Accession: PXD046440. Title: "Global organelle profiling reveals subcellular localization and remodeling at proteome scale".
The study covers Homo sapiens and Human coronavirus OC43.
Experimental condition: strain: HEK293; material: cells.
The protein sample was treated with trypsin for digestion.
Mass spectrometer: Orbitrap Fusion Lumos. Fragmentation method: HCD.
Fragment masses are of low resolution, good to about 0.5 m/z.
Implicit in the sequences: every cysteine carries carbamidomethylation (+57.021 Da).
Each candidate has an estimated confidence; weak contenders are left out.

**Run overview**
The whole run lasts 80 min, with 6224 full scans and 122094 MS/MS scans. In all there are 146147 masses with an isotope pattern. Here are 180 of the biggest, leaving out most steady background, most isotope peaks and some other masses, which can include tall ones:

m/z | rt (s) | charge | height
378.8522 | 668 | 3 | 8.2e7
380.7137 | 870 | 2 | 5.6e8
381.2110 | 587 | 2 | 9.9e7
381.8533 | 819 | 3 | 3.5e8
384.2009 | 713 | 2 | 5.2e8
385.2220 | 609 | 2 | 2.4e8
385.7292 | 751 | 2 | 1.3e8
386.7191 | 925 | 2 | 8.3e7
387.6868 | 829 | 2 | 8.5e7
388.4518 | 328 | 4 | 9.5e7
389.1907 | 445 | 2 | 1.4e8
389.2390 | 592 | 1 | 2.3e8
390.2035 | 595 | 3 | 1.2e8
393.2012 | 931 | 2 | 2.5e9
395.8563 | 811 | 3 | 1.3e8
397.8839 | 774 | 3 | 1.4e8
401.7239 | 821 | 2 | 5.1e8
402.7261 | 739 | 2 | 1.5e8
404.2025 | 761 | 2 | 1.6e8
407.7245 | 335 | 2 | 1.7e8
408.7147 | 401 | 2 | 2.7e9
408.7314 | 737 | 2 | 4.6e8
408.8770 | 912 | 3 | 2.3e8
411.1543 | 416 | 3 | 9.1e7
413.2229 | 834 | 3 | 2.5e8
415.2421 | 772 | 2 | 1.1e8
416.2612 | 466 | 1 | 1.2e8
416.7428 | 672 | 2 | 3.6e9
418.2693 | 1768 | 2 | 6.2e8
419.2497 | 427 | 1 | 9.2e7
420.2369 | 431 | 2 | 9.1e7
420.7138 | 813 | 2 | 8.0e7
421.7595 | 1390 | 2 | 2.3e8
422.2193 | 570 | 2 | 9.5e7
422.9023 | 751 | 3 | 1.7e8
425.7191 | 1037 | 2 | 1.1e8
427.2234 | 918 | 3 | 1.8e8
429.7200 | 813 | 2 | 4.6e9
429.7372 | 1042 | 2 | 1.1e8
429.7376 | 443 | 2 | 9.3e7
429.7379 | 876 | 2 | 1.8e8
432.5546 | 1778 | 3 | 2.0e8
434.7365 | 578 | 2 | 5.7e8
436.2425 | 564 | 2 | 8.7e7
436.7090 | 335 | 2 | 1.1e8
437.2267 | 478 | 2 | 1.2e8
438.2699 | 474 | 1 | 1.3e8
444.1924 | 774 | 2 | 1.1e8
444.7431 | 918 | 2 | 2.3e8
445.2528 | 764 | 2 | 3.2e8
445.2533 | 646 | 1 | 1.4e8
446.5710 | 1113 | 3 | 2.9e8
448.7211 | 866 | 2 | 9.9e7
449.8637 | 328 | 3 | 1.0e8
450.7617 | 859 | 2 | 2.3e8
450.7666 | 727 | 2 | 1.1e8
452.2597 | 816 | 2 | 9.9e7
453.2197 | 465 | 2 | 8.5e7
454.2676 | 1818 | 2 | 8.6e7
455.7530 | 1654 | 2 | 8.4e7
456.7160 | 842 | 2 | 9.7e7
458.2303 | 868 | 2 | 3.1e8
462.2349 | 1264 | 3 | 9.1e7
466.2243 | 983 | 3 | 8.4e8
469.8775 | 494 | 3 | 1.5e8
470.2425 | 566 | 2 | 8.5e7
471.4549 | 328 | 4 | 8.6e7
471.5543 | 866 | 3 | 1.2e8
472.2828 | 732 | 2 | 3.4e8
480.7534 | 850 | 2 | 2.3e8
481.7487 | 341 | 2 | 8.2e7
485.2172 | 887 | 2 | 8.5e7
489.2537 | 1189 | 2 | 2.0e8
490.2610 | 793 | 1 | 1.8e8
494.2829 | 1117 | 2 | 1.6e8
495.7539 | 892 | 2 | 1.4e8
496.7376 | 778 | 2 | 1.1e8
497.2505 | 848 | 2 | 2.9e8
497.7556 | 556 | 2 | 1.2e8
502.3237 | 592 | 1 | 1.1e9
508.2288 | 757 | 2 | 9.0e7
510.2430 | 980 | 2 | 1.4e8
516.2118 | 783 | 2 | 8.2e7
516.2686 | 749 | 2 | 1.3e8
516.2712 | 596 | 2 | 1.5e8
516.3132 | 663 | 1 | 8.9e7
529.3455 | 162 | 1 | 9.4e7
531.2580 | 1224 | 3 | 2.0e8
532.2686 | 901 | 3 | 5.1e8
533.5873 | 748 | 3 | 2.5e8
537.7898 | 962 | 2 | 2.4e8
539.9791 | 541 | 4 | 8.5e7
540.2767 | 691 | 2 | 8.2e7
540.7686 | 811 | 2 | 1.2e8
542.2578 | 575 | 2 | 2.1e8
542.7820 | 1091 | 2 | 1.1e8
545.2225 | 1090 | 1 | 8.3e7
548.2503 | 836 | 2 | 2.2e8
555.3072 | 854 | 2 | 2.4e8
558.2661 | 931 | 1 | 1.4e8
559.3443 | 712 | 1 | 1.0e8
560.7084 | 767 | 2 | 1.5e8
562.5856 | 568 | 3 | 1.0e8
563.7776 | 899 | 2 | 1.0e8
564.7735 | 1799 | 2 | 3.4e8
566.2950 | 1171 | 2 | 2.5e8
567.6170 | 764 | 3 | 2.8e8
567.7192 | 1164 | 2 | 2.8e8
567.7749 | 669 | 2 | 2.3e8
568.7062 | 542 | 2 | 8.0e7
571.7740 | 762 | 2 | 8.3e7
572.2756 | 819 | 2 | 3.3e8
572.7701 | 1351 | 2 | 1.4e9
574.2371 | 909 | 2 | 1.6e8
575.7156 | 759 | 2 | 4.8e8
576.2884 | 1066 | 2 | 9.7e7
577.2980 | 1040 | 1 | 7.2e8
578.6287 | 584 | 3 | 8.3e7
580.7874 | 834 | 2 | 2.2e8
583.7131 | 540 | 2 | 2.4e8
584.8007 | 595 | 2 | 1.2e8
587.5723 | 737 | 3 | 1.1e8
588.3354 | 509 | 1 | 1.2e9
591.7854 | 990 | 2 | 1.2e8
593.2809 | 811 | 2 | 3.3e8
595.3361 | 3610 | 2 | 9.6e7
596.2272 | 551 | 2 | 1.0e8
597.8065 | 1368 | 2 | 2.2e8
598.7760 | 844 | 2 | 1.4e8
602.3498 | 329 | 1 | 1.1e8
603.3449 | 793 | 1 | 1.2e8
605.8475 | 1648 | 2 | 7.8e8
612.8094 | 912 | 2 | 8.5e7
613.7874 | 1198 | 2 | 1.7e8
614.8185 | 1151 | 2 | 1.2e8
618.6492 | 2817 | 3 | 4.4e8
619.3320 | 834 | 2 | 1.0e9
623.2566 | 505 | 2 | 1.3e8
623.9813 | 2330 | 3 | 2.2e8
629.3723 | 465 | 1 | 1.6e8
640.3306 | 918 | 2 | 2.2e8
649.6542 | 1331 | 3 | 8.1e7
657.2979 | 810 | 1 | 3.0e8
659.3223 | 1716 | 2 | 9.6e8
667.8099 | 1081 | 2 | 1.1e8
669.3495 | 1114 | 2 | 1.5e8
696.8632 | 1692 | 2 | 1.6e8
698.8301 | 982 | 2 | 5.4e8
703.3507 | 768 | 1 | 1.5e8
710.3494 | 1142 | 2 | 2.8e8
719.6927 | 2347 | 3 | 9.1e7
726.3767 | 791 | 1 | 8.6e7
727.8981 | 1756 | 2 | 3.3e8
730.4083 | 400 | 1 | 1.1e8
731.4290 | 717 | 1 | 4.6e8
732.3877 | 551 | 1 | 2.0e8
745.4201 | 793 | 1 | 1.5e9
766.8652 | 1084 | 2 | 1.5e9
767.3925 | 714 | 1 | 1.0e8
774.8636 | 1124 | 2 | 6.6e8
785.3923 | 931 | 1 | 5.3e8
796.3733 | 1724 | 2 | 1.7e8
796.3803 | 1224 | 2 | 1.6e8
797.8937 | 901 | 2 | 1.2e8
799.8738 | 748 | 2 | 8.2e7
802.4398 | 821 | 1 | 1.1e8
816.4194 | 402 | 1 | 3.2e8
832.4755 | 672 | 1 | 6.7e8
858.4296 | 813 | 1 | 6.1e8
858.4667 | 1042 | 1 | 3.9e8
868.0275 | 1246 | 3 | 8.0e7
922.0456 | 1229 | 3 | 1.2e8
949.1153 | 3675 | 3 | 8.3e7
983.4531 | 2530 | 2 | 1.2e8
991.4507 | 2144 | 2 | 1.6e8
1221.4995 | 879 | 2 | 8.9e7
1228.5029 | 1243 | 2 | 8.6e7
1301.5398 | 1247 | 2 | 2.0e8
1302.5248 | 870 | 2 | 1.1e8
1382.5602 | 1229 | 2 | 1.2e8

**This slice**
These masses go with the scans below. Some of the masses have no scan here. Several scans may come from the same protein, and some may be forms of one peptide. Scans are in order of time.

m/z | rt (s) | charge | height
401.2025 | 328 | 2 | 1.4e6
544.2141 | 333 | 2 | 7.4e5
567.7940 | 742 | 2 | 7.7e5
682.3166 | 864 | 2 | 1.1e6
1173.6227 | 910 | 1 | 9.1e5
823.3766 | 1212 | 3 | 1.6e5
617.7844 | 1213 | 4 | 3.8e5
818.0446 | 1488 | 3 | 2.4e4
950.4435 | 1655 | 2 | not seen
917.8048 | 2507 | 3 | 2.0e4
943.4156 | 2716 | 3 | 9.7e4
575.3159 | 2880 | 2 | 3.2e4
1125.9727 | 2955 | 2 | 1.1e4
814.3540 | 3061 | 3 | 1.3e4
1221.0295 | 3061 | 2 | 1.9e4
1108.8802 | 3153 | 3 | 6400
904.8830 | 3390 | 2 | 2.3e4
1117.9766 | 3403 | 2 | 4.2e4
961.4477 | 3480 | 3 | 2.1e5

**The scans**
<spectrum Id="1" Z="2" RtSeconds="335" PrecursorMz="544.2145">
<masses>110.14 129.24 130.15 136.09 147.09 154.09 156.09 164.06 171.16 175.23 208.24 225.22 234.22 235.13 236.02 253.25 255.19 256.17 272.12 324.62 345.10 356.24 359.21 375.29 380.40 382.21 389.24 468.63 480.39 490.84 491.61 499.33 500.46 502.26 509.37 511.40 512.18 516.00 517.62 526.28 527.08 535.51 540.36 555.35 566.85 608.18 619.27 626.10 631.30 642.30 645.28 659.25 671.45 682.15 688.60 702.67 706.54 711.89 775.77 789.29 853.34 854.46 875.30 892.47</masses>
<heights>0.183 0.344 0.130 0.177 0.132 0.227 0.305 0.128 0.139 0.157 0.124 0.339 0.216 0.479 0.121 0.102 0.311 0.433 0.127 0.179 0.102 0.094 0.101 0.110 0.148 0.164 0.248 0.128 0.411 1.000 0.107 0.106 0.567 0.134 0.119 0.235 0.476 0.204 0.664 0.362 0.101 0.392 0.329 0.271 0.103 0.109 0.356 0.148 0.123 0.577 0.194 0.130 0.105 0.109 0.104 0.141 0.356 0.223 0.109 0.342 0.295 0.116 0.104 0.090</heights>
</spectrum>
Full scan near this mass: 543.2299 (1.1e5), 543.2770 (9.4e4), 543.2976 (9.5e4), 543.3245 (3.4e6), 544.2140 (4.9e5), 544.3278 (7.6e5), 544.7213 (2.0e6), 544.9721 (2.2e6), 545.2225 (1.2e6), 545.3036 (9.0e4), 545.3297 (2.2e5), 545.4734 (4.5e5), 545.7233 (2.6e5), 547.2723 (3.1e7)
ID: YAM(ox)DEADEK (40%)
From: Ankyrin repeat and SOCS box protein 15 (ASB15, Q8WXK1), if the peptide is right
Peak assignments: y1-18 129.24, y1 147.09, b2 235.13, b3 382.21, p-18(2+) 535.51, b5-18 608.18, b5 626.10, y6 706.54, y7 853.34, y7 M+1 854.46

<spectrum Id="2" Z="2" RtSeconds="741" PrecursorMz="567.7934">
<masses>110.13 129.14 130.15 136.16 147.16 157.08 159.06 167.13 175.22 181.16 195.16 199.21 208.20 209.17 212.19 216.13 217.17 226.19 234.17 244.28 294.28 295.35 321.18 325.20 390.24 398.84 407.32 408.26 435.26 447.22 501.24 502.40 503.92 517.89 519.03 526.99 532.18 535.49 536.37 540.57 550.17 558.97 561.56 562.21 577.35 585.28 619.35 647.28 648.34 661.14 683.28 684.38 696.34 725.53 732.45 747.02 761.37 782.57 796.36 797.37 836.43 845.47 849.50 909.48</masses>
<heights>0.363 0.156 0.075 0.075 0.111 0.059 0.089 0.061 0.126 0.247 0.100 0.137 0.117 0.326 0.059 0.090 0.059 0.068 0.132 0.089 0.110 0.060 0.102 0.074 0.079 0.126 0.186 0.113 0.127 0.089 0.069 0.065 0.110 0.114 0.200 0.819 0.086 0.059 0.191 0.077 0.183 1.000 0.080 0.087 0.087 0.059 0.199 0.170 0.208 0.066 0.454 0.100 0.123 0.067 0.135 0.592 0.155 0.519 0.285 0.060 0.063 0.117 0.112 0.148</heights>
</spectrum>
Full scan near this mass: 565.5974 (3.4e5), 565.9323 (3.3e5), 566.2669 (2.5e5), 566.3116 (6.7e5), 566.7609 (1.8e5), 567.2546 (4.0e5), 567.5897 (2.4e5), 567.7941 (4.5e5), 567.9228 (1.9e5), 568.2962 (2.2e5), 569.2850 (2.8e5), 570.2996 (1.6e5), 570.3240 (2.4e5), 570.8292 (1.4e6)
ID: QPIIM(ox)QSSSK (99%)
From: Serine/threonine-protein kinase LATS1 (LATS1, O95835)
Peak assignments: y1-18 129.14, y1 147.16, b2-18 208.20, b2-17 209.17, y2-18 216.13, b2 226.19, y2 234.17, y3 or b3-18 321.18, y4-18 390.24, y7(2+) 398.84, y4 408.26, b4-17 435.26, y9(2+) 503.92, y5 536.37, p-18(2+) 558.97, y6 683.28, y6 M+1 684.38, y7 796.36, y8 909.48

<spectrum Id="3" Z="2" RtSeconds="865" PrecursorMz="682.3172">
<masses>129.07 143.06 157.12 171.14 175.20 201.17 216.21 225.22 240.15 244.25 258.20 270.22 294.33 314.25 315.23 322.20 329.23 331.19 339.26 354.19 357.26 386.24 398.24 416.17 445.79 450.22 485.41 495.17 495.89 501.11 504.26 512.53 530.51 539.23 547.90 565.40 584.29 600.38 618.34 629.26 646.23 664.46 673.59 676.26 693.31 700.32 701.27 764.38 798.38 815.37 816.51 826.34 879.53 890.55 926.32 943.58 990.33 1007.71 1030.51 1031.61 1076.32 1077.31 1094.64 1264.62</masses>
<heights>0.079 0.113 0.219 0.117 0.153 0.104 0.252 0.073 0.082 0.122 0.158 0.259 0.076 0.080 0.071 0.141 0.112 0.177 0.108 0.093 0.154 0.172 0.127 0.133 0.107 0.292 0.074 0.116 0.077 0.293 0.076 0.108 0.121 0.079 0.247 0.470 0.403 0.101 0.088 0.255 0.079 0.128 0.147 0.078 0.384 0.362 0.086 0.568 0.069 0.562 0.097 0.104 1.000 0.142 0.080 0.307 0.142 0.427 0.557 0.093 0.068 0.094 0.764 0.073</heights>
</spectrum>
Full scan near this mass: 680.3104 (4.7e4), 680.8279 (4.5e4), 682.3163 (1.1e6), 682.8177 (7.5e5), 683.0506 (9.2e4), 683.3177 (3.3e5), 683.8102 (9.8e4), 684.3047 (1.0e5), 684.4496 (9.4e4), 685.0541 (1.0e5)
ID: VGLSQDAQDQM(ox)R (99%)
From: Serine/threonine-protein kinase LATS1 (LATS1, O95835)
Peak assignments: a2 129.07, b2 157.12, y1 175.20, b3 270.22, y2 322.20, a4 329.23, b4-18 339.26, b4 357.26, y3 450.22, b5 485.41, y8(2+) 504.26, y9(2+) 547.90, y4 565.40, b6 600.38, p-18(2+) 673.59, y5-17 676.26, y5 693.31, y6 764.38, y7 879.53, y8 1007.71, y9 1094.64, y11 1264.62

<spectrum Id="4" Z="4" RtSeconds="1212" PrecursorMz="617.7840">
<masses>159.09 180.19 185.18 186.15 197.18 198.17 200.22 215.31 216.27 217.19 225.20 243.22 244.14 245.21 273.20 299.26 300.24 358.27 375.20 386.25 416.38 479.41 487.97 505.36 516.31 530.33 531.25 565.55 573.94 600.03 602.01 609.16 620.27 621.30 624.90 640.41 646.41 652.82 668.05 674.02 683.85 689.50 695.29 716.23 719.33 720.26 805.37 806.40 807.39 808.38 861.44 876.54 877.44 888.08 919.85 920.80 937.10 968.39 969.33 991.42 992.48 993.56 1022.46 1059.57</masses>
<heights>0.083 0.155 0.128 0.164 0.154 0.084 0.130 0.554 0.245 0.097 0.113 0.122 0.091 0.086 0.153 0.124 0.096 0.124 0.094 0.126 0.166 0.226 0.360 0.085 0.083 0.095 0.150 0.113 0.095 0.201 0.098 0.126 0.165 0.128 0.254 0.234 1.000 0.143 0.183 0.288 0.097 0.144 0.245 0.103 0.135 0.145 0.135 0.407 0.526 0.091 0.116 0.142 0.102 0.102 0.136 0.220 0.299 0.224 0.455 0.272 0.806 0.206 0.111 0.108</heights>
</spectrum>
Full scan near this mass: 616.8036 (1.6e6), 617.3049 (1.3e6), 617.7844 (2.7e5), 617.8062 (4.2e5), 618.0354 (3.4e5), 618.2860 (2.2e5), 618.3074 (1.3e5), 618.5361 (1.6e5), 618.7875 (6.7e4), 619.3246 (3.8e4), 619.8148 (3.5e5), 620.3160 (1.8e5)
ID: ASNIM(ox)PSSSFHM(ox)SPTSNEDLRK (99%)
From: Rab11 family-interacting protein 2 (RAB11FIP2, Q7L804)
Peak assignments: b2 159.09, b3 273.20, b4 386.25, y3 416.38, b5-17 516.31, y4 531.25, y10(2+) 573.94, y17(3+) 646.41, y12(2+) 716.23, y7 861.44, y15(2+) 876.54, y16(2+) 919.85, y17(2+) 968.39, b18(2+) 969.33, y9 1059.57

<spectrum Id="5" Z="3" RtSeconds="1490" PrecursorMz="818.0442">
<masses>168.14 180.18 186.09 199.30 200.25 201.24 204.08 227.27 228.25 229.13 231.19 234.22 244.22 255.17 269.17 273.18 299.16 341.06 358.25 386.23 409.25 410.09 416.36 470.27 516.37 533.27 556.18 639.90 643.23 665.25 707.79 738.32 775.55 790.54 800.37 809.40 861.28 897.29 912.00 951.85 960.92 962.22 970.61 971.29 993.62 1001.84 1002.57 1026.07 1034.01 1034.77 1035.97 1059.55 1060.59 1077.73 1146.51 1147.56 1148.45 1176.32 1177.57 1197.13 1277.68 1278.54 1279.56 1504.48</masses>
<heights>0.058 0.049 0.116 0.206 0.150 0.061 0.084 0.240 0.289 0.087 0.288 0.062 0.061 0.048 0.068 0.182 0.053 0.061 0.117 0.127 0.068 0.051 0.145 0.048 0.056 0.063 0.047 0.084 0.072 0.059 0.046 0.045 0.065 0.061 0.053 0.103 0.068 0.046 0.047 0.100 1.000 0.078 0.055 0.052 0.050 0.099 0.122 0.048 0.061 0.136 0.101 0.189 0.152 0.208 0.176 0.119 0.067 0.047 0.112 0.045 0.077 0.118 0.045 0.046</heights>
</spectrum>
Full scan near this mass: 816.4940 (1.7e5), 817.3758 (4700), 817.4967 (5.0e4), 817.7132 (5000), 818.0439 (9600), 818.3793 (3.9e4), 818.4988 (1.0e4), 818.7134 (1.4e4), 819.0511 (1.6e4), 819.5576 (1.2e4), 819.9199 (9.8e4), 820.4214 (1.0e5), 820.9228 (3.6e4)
Relative to scan 4, this peptide measures about 16.00 Da lighter. Recurring here: scan 4's b3, b4, y3 and y9. Shifted by that mass, divided by the ion's charge: scan 4's y12(2+) to 707.79, y16(2+) to 912.00.
ID: ASNIM(ox)PSSSFHMSPTSNEDLRK (99%)
From: Rab11 family-interacting protein 2 (RAB11FIP2, Q7L804)
Peak assignments: b3-18 255.17, b3 273.18, a4 358.25, b4 386.23, y3 416.36, b5 533.27, y12(2+) 707.79, y16(2+) 912.00, y17(2+) 960.92, y18(2+) 1034.01, y9 1059.55, y9 M+1 1060.59, y10 1146.51, y11 1277.68, a12 1278.54

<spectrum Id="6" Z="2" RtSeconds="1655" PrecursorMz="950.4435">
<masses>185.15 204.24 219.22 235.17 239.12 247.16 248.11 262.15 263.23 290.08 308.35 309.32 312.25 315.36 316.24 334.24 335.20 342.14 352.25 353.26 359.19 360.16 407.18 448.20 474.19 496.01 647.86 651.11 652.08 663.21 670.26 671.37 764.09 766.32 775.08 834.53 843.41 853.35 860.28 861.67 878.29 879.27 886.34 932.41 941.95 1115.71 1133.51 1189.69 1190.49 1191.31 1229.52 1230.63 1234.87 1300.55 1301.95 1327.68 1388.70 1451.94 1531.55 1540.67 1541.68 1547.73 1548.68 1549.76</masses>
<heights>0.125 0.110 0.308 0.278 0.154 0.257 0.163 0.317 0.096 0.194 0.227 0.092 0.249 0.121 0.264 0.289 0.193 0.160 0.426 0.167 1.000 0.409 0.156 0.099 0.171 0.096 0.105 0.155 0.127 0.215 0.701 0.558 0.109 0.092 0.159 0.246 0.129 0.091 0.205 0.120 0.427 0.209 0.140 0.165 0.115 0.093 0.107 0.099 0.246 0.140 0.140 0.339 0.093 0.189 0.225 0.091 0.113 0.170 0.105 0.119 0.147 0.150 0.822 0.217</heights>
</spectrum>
ID: ITHPTDTSNFDPVDPDK via the M+1 peak (75%) or ITHPTDTSN(deam)FDPVDPDK (25%)
From: Serine/threonine-protein kinase LATS1 (LATS1, O95835)
Peak assignments, taking the likeliest candidate: y2 262.15, b3-18 334.24, y3-17 342.14, b3 352.25, y3 359.19, y4 474.19, y6 670.26, b7 766.32, b8 853.35, y8 932.41, y10 1133.51, b11 1229.52, b14 1540.67, y14 1547.73

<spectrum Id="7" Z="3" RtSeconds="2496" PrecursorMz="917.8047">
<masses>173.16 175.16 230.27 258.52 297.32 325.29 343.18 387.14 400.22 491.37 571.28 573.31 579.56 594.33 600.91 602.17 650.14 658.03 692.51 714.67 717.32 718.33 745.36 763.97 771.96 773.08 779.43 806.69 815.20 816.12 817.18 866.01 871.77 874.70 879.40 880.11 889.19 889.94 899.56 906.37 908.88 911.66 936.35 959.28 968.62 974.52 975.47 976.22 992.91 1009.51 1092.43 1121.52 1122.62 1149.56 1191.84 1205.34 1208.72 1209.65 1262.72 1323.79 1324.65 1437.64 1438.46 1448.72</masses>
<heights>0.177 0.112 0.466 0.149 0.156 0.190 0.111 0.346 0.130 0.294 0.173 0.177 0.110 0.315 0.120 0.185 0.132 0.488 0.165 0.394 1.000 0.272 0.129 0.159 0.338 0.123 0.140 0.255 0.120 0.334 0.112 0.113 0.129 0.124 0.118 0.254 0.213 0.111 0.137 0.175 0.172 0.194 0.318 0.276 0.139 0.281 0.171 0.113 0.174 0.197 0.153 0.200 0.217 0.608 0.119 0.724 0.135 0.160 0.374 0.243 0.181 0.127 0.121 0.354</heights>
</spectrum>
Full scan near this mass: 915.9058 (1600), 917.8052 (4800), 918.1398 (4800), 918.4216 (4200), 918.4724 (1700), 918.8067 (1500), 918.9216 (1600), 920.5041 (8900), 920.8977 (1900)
ID: AGTIGQTHLLGHQLDSFGTVPESGSLK via the M+1 peak (60%) or AGTIGQ(deam)THLLGHQLDSFGTVPESGSLK (15%)
From: Rab11 family-interacting protein 2 (RAB11FIP2, Q7L804), if the peptide is right
Peak assignments, taking the likeliest candidate: b3 230.27, b4-18 325.29, b4 343.18, b5 400.22, y5 491.37, b13(2+) 658.03, b14(2+) 714.67, y7 717.32, y7 M+1 718.33, b15(2+) 771.96, b9 879.40, y17(2+) or b17-18(2+) 880.11, b17(2+) 889.19, y9-18 899.56, p-18(3+) 911.66, y18(2+) 936.35, y10 974.52, y10 M+1 975.47, y19(2+) 992.91, y11 1121.52, y12 1208.72, y13 1323.79, y13 M+1 1324.65

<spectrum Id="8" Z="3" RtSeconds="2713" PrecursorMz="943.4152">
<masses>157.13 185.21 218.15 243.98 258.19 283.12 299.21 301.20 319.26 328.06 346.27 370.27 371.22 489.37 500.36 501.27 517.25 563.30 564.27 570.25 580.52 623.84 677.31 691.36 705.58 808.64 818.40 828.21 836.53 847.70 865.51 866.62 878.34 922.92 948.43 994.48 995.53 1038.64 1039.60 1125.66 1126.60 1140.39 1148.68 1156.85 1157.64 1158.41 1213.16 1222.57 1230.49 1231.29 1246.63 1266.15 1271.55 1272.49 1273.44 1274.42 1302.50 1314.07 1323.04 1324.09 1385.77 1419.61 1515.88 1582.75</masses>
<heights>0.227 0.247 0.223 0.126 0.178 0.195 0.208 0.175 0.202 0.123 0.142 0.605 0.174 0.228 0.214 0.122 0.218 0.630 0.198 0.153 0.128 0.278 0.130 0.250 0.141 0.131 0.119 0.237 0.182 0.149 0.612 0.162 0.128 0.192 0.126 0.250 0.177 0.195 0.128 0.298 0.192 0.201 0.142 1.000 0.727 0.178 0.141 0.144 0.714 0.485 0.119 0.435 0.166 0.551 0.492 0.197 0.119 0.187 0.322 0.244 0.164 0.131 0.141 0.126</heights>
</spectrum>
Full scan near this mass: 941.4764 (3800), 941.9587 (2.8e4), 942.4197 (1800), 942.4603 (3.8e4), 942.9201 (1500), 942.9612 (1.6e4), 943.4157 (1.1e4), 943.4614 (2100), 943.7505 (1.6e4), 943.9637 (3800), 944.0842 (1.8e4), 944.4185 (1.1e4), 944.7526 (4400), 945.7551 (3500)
ID: SPNAFSENRQDYFDYESTNPFTAK (99%)
From: Rab11 family-interacting protein 2 (RAB11FIP2, Q7L804)
Peak assignments: a2 157.13, b2 185.21, y2 218.15, b3 299.21, y3-18 301.20, y3 319.26, b4 370.27, b4 M+1 371.22, b5-17 500.36, b5 517.25, y5 563.30, y5 M+1 564.27, b11(2+) 623.84, y6 677.31, b12(2+) 705.58, b14(2+) 836.53, y8 865.51, y8 M+1 866.62, y9 994.48, y9 M+1 995.53, y19(2+) 1156.85, y10 1157.64, y20(2+) 1230.49, b11 1246.63, y11 1272.49, y11 M+1 1273.44, y22(2+) 1323.04, y12 1419.61, y13 1582.75

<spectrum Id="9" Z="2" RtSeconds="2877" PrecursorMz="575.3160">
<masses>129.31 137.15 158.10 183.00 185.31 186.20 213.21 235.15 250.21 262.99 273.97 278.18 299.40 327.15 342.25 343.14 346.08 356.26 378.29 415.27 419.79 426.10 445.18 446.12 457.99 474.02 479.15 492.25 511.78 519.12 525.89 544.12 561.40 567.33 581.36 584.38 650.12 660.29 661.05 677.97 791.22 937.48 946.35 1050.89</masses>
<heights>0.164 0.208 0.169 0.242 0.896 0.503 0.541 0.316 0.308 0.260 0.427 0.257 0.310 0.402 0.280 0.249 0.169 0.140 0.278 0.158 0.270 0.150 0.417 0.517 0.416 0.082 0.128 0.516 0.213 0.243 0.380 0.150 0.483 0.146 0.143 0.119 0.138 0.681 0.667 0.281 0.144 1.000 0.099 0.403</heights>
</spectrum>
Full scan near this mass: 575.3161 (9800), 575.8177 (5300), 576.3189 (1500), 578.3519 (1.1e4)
ID: VLNYVDWIK (85%)
From: Complement C1r subcomponent (C1R, P00736)
Peak assignments: a2 185.31, b2 213.21, a3 299.40, b3 327.15, y3 446.12, y8(2+) 525.89, y4 561.40, y5 660.29, y7 937.48, y8 1050.89

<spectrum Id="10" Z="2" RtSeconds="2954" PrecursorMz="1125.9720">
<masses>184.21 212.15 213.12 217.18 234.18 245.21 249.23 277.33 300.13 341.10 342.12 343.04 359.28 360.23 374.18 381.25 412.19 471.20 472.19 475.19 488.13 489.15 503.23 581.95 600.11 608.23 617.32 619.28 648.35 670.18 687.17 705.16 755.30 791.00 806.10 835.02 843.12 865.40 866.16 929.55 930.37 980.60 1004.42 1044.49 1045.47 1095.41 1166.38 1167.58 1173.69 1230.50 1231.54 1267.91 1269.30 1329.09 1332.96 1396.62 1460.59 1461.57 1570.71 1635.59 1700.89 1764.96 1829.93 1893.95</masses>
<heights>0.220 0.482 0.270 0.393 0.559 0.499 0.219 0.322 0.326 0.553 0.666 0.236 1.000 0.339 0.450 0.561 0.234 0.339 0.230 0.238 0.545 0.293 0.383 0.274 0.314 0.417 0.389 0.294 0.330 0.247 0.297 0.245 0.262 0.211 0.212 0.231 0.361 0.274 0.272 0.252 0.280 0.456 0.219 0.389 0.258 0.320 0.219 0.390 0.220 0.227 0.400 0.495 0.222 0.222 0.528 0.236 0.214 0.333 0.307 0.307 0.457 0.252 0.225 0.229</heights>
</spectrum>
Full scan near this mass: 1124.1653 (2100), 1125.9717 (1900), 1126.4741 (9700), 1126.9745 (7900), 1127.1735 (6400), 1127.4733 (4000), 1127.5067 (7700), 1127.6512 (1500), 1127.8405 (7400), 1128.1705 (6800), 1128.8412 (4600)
ID: NPFEESSETWDSSM(ox)NLFSK (99%)
From: Rab11 family-interacting protein 2 (RAB11FIP2, Q7L804)
Peak assignments: a2 184.21, b2 212.15, y2-17 217.18, y2 234.18, b3-18 341.10, b3-17 342.12, b3 359.28, b3 M+1 360.23, y3 381.25, b4-17 471.20, b4 488.13, y5 608.23, b5 617.32, b6-17 687.17, y6 755.30, y8 929.55, b9-17 1004.42, y9 1044.49, y9 M+1 1045.47, y10 1230.50, y12 1460.59

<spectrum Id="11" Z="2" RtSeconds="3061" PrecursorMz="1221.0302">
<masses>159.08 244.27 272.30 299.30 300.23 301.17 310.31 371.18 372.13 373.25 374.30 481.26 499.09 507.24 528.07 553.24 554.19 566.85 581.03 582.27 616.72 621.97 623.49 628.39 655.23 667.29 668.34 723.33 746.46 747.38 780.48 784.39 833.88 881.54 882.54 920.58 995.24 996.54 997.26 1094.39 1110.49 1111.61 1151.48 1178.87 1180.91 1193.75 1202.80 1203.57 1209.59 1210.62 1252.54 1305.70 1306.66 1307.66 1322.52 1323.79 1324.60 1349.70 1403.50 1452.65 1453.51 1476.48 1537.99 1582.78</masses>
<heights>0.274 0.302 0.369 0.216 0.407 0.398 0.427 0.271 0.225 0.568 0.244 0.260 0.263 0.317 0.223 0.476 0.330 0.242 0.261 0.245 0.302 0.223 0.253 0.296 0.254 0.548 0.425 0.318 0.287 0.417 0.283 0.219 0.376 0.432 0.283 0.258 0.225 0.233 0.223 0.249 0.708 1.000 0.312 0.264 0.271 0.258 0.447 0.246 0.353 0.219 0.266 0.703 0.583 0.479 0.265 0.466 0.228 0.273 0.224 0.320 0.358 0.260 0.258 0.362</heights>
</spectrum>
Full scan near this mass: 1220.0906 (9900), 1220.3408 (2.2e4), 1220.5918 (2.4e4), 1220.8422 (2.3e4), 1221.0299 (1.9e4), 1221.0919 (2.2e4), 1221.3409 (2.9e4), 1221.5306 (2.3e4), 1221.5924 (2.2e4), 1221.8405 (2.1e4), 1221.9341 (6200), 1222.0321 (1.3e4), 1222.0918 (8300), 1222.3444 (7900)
ID: LWSDDNEEENVNDTLNGWYK (99%)
From: Serine/threonine-protein kinase LATS1 (LATS1, O95835)
Peak assignments: imm(W) 159.08, a2 272.30, b2 300.23, y2 310.31, y4 553.24, y5 667.29, y6 780.48, y7 881.54, y7 M+1 882.54, y8 996.54, y9 1110.49, y10 1209.59, y10 M+1 1210.62, y11 1323.79, y11 M+1 1324.60, y12 1452.65, y12 M+1 1453.51

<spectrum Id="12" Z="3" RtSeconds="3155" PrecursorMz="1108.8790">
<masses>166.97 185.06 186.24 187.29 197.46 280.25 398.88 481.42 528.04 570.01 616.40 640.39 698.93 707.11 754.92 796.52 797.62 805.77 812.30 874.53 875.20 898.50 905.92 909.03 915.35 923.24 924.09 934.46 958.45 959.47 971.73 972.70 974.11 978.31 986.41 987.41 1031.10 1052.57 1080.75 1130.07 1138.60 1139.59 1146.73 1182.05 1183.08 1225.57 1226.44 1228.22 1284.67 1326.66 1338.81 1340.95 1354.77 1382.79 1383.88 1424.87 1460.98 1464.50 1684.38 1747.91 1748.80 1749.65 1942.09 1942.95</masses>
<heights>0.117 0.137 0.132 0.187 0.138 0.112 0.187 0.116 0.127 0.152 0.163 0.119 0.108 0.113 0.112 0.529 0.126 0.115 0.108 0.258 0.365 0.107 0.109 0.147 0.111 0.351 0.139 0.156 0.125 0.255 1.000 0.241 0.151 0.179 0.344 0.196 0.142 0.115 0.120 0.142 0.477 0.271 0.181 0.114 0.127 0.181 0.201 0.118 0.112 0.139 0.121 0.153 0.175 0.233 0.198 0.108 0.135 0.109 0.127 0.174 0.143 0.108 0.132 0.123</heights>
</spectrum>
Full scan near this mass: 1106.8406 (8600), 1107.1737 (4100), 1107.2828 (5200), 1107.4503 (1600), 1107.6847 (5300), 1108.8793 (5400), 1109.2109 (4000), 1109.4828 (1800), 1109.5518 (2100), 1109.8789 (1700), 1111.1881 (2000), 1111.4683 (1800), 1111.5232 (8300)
ID: ISPVPPGAWQEGYPPPPLNTSPMNPPNQGQR via the M+1 peak (60%) or ISPVPPGAWQEGYPPPPLN(deam)TSPMNPPNQGQR (25%)
From: Serine/threonine-protein kinase LATS1 (LATS1, O95835)
Peak assignments, taking the likeliest candidate: b3-18 280.25, y7(2+) 398.88, y10(2+) 570.01, y7 796.52, y7 M+1 797.62, y16(2+) 874.53, y17(2+) 923.24, y18(2+) 971.73, y10 1138.60, y10 M+1 1139.59, y11 1225.57, y12 1326.66, y24(2+) 1338.81, a13 1354.77, b13 1382.79, b13 M+1 1383.88, y27(2+) 1464.50, y16 1747.91, y16 M+1 1748.80, y18 1942.09, y18 M+1 1942.95

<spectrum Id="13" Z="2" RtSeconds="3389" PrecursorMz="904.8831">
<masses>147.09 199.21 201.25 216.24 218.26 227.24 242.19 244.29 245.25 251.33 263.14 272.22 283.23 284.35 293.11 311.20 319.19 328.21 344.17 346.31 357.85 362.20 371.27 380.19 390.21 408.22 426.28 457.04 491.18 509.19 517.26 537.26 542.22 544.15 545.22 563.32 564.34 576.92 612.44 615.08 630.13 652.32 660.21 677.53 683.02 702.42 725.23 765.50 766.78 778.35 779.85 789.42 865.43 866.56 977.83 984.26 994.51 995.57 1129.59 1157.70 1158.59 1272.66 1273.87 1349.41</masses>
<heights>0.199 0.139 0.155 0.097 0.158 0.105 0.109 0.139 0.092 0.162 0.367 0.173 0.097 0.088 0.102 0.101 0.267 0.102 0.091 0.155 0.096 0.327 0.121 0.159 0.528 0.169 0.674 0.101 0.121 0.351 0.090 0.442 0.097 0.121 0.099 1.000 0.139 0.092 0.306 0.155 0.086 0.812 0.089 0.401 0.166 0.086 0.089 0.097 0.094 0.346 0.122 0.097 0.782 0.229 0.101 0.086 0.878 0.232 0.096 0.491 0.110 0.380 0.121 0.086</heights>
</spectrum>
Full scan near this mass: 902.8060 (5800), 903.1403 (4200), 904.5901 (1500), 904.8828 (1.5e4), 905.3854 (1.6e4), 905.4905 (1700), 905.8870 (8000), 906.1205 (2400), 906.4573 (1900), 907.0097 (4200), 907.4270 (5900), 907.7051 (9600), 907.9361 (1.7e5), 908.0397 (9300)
Relative to scan 8, the neutral mass is about 1019.47 Da lighter. Recurring here: that scan's y2, y3, y5, y6, y8, y9, y10 and y11. Moved by the same mass: that scan's b11 to 227.24 (b2 here).
ID: (pyro)-QDYFDYESTNPFTAK (99%)
From: Rab11 family-interacting protein 2 (RAB11FIP2, Q7L804)
Peak assignments: y1 147.09, a2 199.21, y2-17 201.25, y2 218.26, b2 227.24, y3 319.19, a3 362.20, b3 390.21, a4 509.19, b4 537.26, y5 563.32, y5 M+1 564.34, b5 652.32, y6 677.53, y7 778.35, y8 865.43, y8 M+1 866.56, y9 994.51, y9 M+1 995.57, y10 1157.70, y10 M+1 1158.59, y11 1272.66

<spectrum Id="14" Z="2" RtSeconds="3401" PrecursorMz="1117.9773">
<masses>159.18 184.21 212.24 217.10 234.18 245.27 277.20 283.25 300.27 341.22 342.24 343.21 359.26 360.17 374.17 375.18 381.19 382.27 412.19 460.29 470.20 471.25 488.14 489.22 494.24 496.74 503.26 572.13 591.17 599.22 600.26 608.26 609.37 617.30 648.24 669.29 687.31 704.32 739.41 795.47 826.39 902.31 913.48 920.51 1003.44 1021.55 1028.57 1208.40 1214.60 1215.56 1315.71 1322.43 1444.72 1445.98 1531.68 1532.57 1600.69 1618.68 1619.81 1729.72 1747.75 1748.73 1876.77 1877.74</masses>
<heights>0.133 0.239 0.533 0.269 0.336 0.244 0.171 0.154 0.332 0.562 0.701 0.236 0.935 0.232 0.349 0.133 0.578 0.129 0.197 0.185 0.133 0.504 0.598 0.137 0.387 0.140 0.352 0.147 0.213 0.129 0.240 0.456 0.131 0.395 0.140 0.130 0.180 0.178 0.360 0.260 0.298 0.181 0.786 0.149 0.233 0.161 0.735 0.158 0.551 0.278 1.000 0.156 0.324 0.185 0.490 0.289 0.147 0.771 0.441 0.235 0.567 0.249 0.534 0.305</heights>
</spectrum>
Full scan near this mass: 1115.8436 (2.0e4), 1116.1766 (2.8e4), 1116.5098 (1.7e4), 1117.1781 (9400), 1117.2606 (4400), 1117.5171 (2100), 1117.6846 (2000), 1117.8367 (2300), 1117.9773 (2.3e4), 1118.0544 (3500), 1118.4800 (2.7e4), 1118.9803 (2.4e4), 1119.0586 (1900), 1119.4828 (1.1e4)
Relative to scan 10, this peptide measures about 15.99 Da lighter. Recurring here: scan 10's b2, b3, b4, b5, y2, y3 and y5. Moved by the same mass: that scan's y6 to 739.41, y8 to 913.48, y9 to 1028.57, y10 to 1214.60, y12 to 1444.72.
ID: NPFEESSETWDSSMNLFSK (99%)
From: Rab11 family-interacting protein 2 (RAB11FIP2, Q7L804)
Peak assignments: imm(W) 159.18, a2 184.21, b2 212.24, y2-17 217.10, y2 234.18, b3-18 341.22, b3-17 342.24, b3 359.26, b3 M+1 360.17, y3 381.19, y3 M+1 382.27, a4 460.29, b4-18 470.20, b4-17 471.25, b4 488.14, b4 M+1 489.22, y4 494.24, b5-18 599.22, b5-17 600.26, y5 608.26, y5 M+1 609.37, b5 617.30, b6-17 687.31, b6 704.32, y6 739.41, y7 826.39, b8-18 902.31, y8 913.48, b8 920.51, b9-18 1003.44, b9 1021.55, y9 1028.57, y10 1214.60, y10 M+1 1215.56, y11 1315.71, b11 1322.43, y12 1444.72, y13 1531.68, y13 M+1 1532.57, y14-18 1600.69, y14 1618.68, y14 M+1 1619.81, y15-18 1729.72, y15 1747.75, y15 M+1 1748.73, y16 1876.77, y16 M+1 1877.74

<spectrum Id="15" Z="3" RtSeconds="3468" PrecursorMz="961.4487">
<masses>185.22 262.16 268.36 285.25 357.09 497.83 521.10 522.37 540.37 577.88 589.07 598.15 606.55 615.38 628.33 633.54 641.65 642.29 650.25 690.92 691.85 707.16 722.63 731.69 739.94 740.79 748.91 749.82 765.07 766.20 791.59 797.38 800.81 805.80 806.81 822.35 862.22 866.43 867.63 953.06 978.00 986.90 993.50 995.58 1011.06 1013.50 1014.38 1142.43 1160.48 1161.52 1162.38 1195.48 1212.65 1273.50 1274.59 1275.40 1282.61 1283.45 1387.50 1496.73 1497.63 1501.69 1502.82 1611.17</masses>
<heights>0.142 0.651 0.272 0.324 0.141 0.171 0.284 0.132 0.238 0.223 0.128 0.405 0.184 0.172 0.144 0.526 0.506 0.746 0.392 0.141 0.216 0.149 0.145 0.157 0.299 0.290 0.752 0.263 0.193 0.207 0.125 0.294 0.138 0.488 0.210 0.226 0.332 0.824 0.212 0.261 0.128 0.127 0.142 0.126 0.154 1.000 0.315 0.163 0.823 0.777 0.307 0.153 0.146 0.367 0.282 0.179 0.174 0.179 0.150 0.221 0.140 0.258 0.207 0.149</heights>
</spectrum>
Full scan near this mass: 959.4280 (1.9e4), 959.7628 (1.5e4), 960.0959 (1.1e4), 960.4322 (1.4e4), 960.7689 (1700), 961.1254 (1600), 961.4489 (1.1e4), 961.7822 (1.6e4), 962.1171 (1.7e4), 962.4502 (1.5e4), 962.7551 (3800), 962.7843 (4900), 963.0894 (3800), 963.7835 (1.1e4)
ID: QRPPDLDTSSNAVDLLFFTDESGDSR (99%)
From: Complement C1r subcomponent (C1R, P00736)
Peak assignments: y2 262.16, b2 285.25, y5 521.10, b11(2+) 606.55, b12(2+) 642.29, y6 650.25, b14-18(2+) 739.94, b14(2+) 748.91, y7 765.07, y14(2+) 800.81, b15(2+) 805.80, b7 822.35, b16(2+) 862.22, y8 866.43, b9-17 993.50, y9 1013.50, y9 M+1 1014.38, y10-18 1142.43, y10 1160.48, y11 1273.50, y11 M+1 1274.59, b12 1282.61, b14 1496.73, b14 M+1 1497.63, y13 1501.69, y13 M+1 1502.82

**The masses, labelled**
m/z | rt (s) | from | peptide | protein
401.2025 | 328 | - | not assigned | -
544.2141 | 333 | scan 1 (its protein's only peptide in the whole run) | YAM(ox)DEADEK (only a guess) | ASB15, if the peptide is right (rests on one peptide)
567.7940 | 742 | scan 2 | QPIIM(ox)QSSSK | LATS1
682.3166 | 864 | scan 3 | VGLSQDAQDQM(ox)R | LATS1
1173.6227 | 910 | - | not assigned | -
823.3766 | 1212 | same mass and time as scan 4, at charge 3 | ASNIM(ox)PSSSFHM(ox)SPTSNEDLRK | RAB11FIP2
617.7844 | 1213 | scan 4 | ASNIM(ox)PSSSFHM(ox)SPTSNEDLRK | RAB11FIP2
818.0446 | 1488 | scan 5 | ASNIM(ox)PSSSFHMSPTSNEDLRK | RAB11FIP2
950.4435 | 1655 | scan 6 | ITHPTDTSNFDPVDPDK via the M+1 peak (uncertain) | LATS1
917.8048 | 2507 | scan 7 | AGTIGQTHLLGHQLDSFGTVPESGSLK via the M+1 peak (uncertain) | RAB11FIP2, if the peptide is right
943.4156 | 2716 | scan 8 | SPNAFSENRQDYFDYESTNPFTAK | RAB11FIP2
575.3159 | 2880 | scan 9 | VLNYVDWIK | C1R
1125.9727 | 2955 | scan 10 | NPFEESSETWDSSM(ox)NLFSK | RAB11FIP2
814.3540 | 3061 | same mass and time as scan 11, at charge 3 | LWSDDNEEENVNDTLNGWYK | LATS1
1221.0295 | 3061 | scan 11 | LWSDDNEEENVNDTLNGWYK | LATS1
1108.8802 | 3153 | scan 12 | ISPVPPGAWQEGYPPPPLNTSPMNPPNQGQR via the M+1 peak (uncertain) | LATS1
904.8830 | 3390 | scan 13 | (pyro)-QDYFDYESTNPFTAK | RAB11FIP2
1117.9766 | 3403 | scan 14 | NPFEESSETWDSSMNLFSK | RAB11FIP2
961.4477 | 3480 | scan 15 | QRPPDLDTSSNAVDLLFFTDESGDSR | C1R

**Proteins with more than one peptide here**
- Scans 2, 3, 6, 11 and 12: 5 peptides of Serine/threonine-protein kinase LATS1 (LATS1, O95835). These scans cover residues 288-318, 328-337, 671-682 and 1030-1066 of its 1130 residues.
- Scans 4, 5, 8, 10, 13 and 14: 4 peptides of Rab11 family-interacting protein 2 (RAB11FIP2, Q7L804). These scans cover residues 323-341, 388-411 and 414-435 of its 512 residues. Scan 7 may belong here too.
- Scans 9 and 15: 2 peptides of Complement C1r subcomponent (C1R, P00736). These scans cover residues 271-296 and 690-698 of its 705 residues.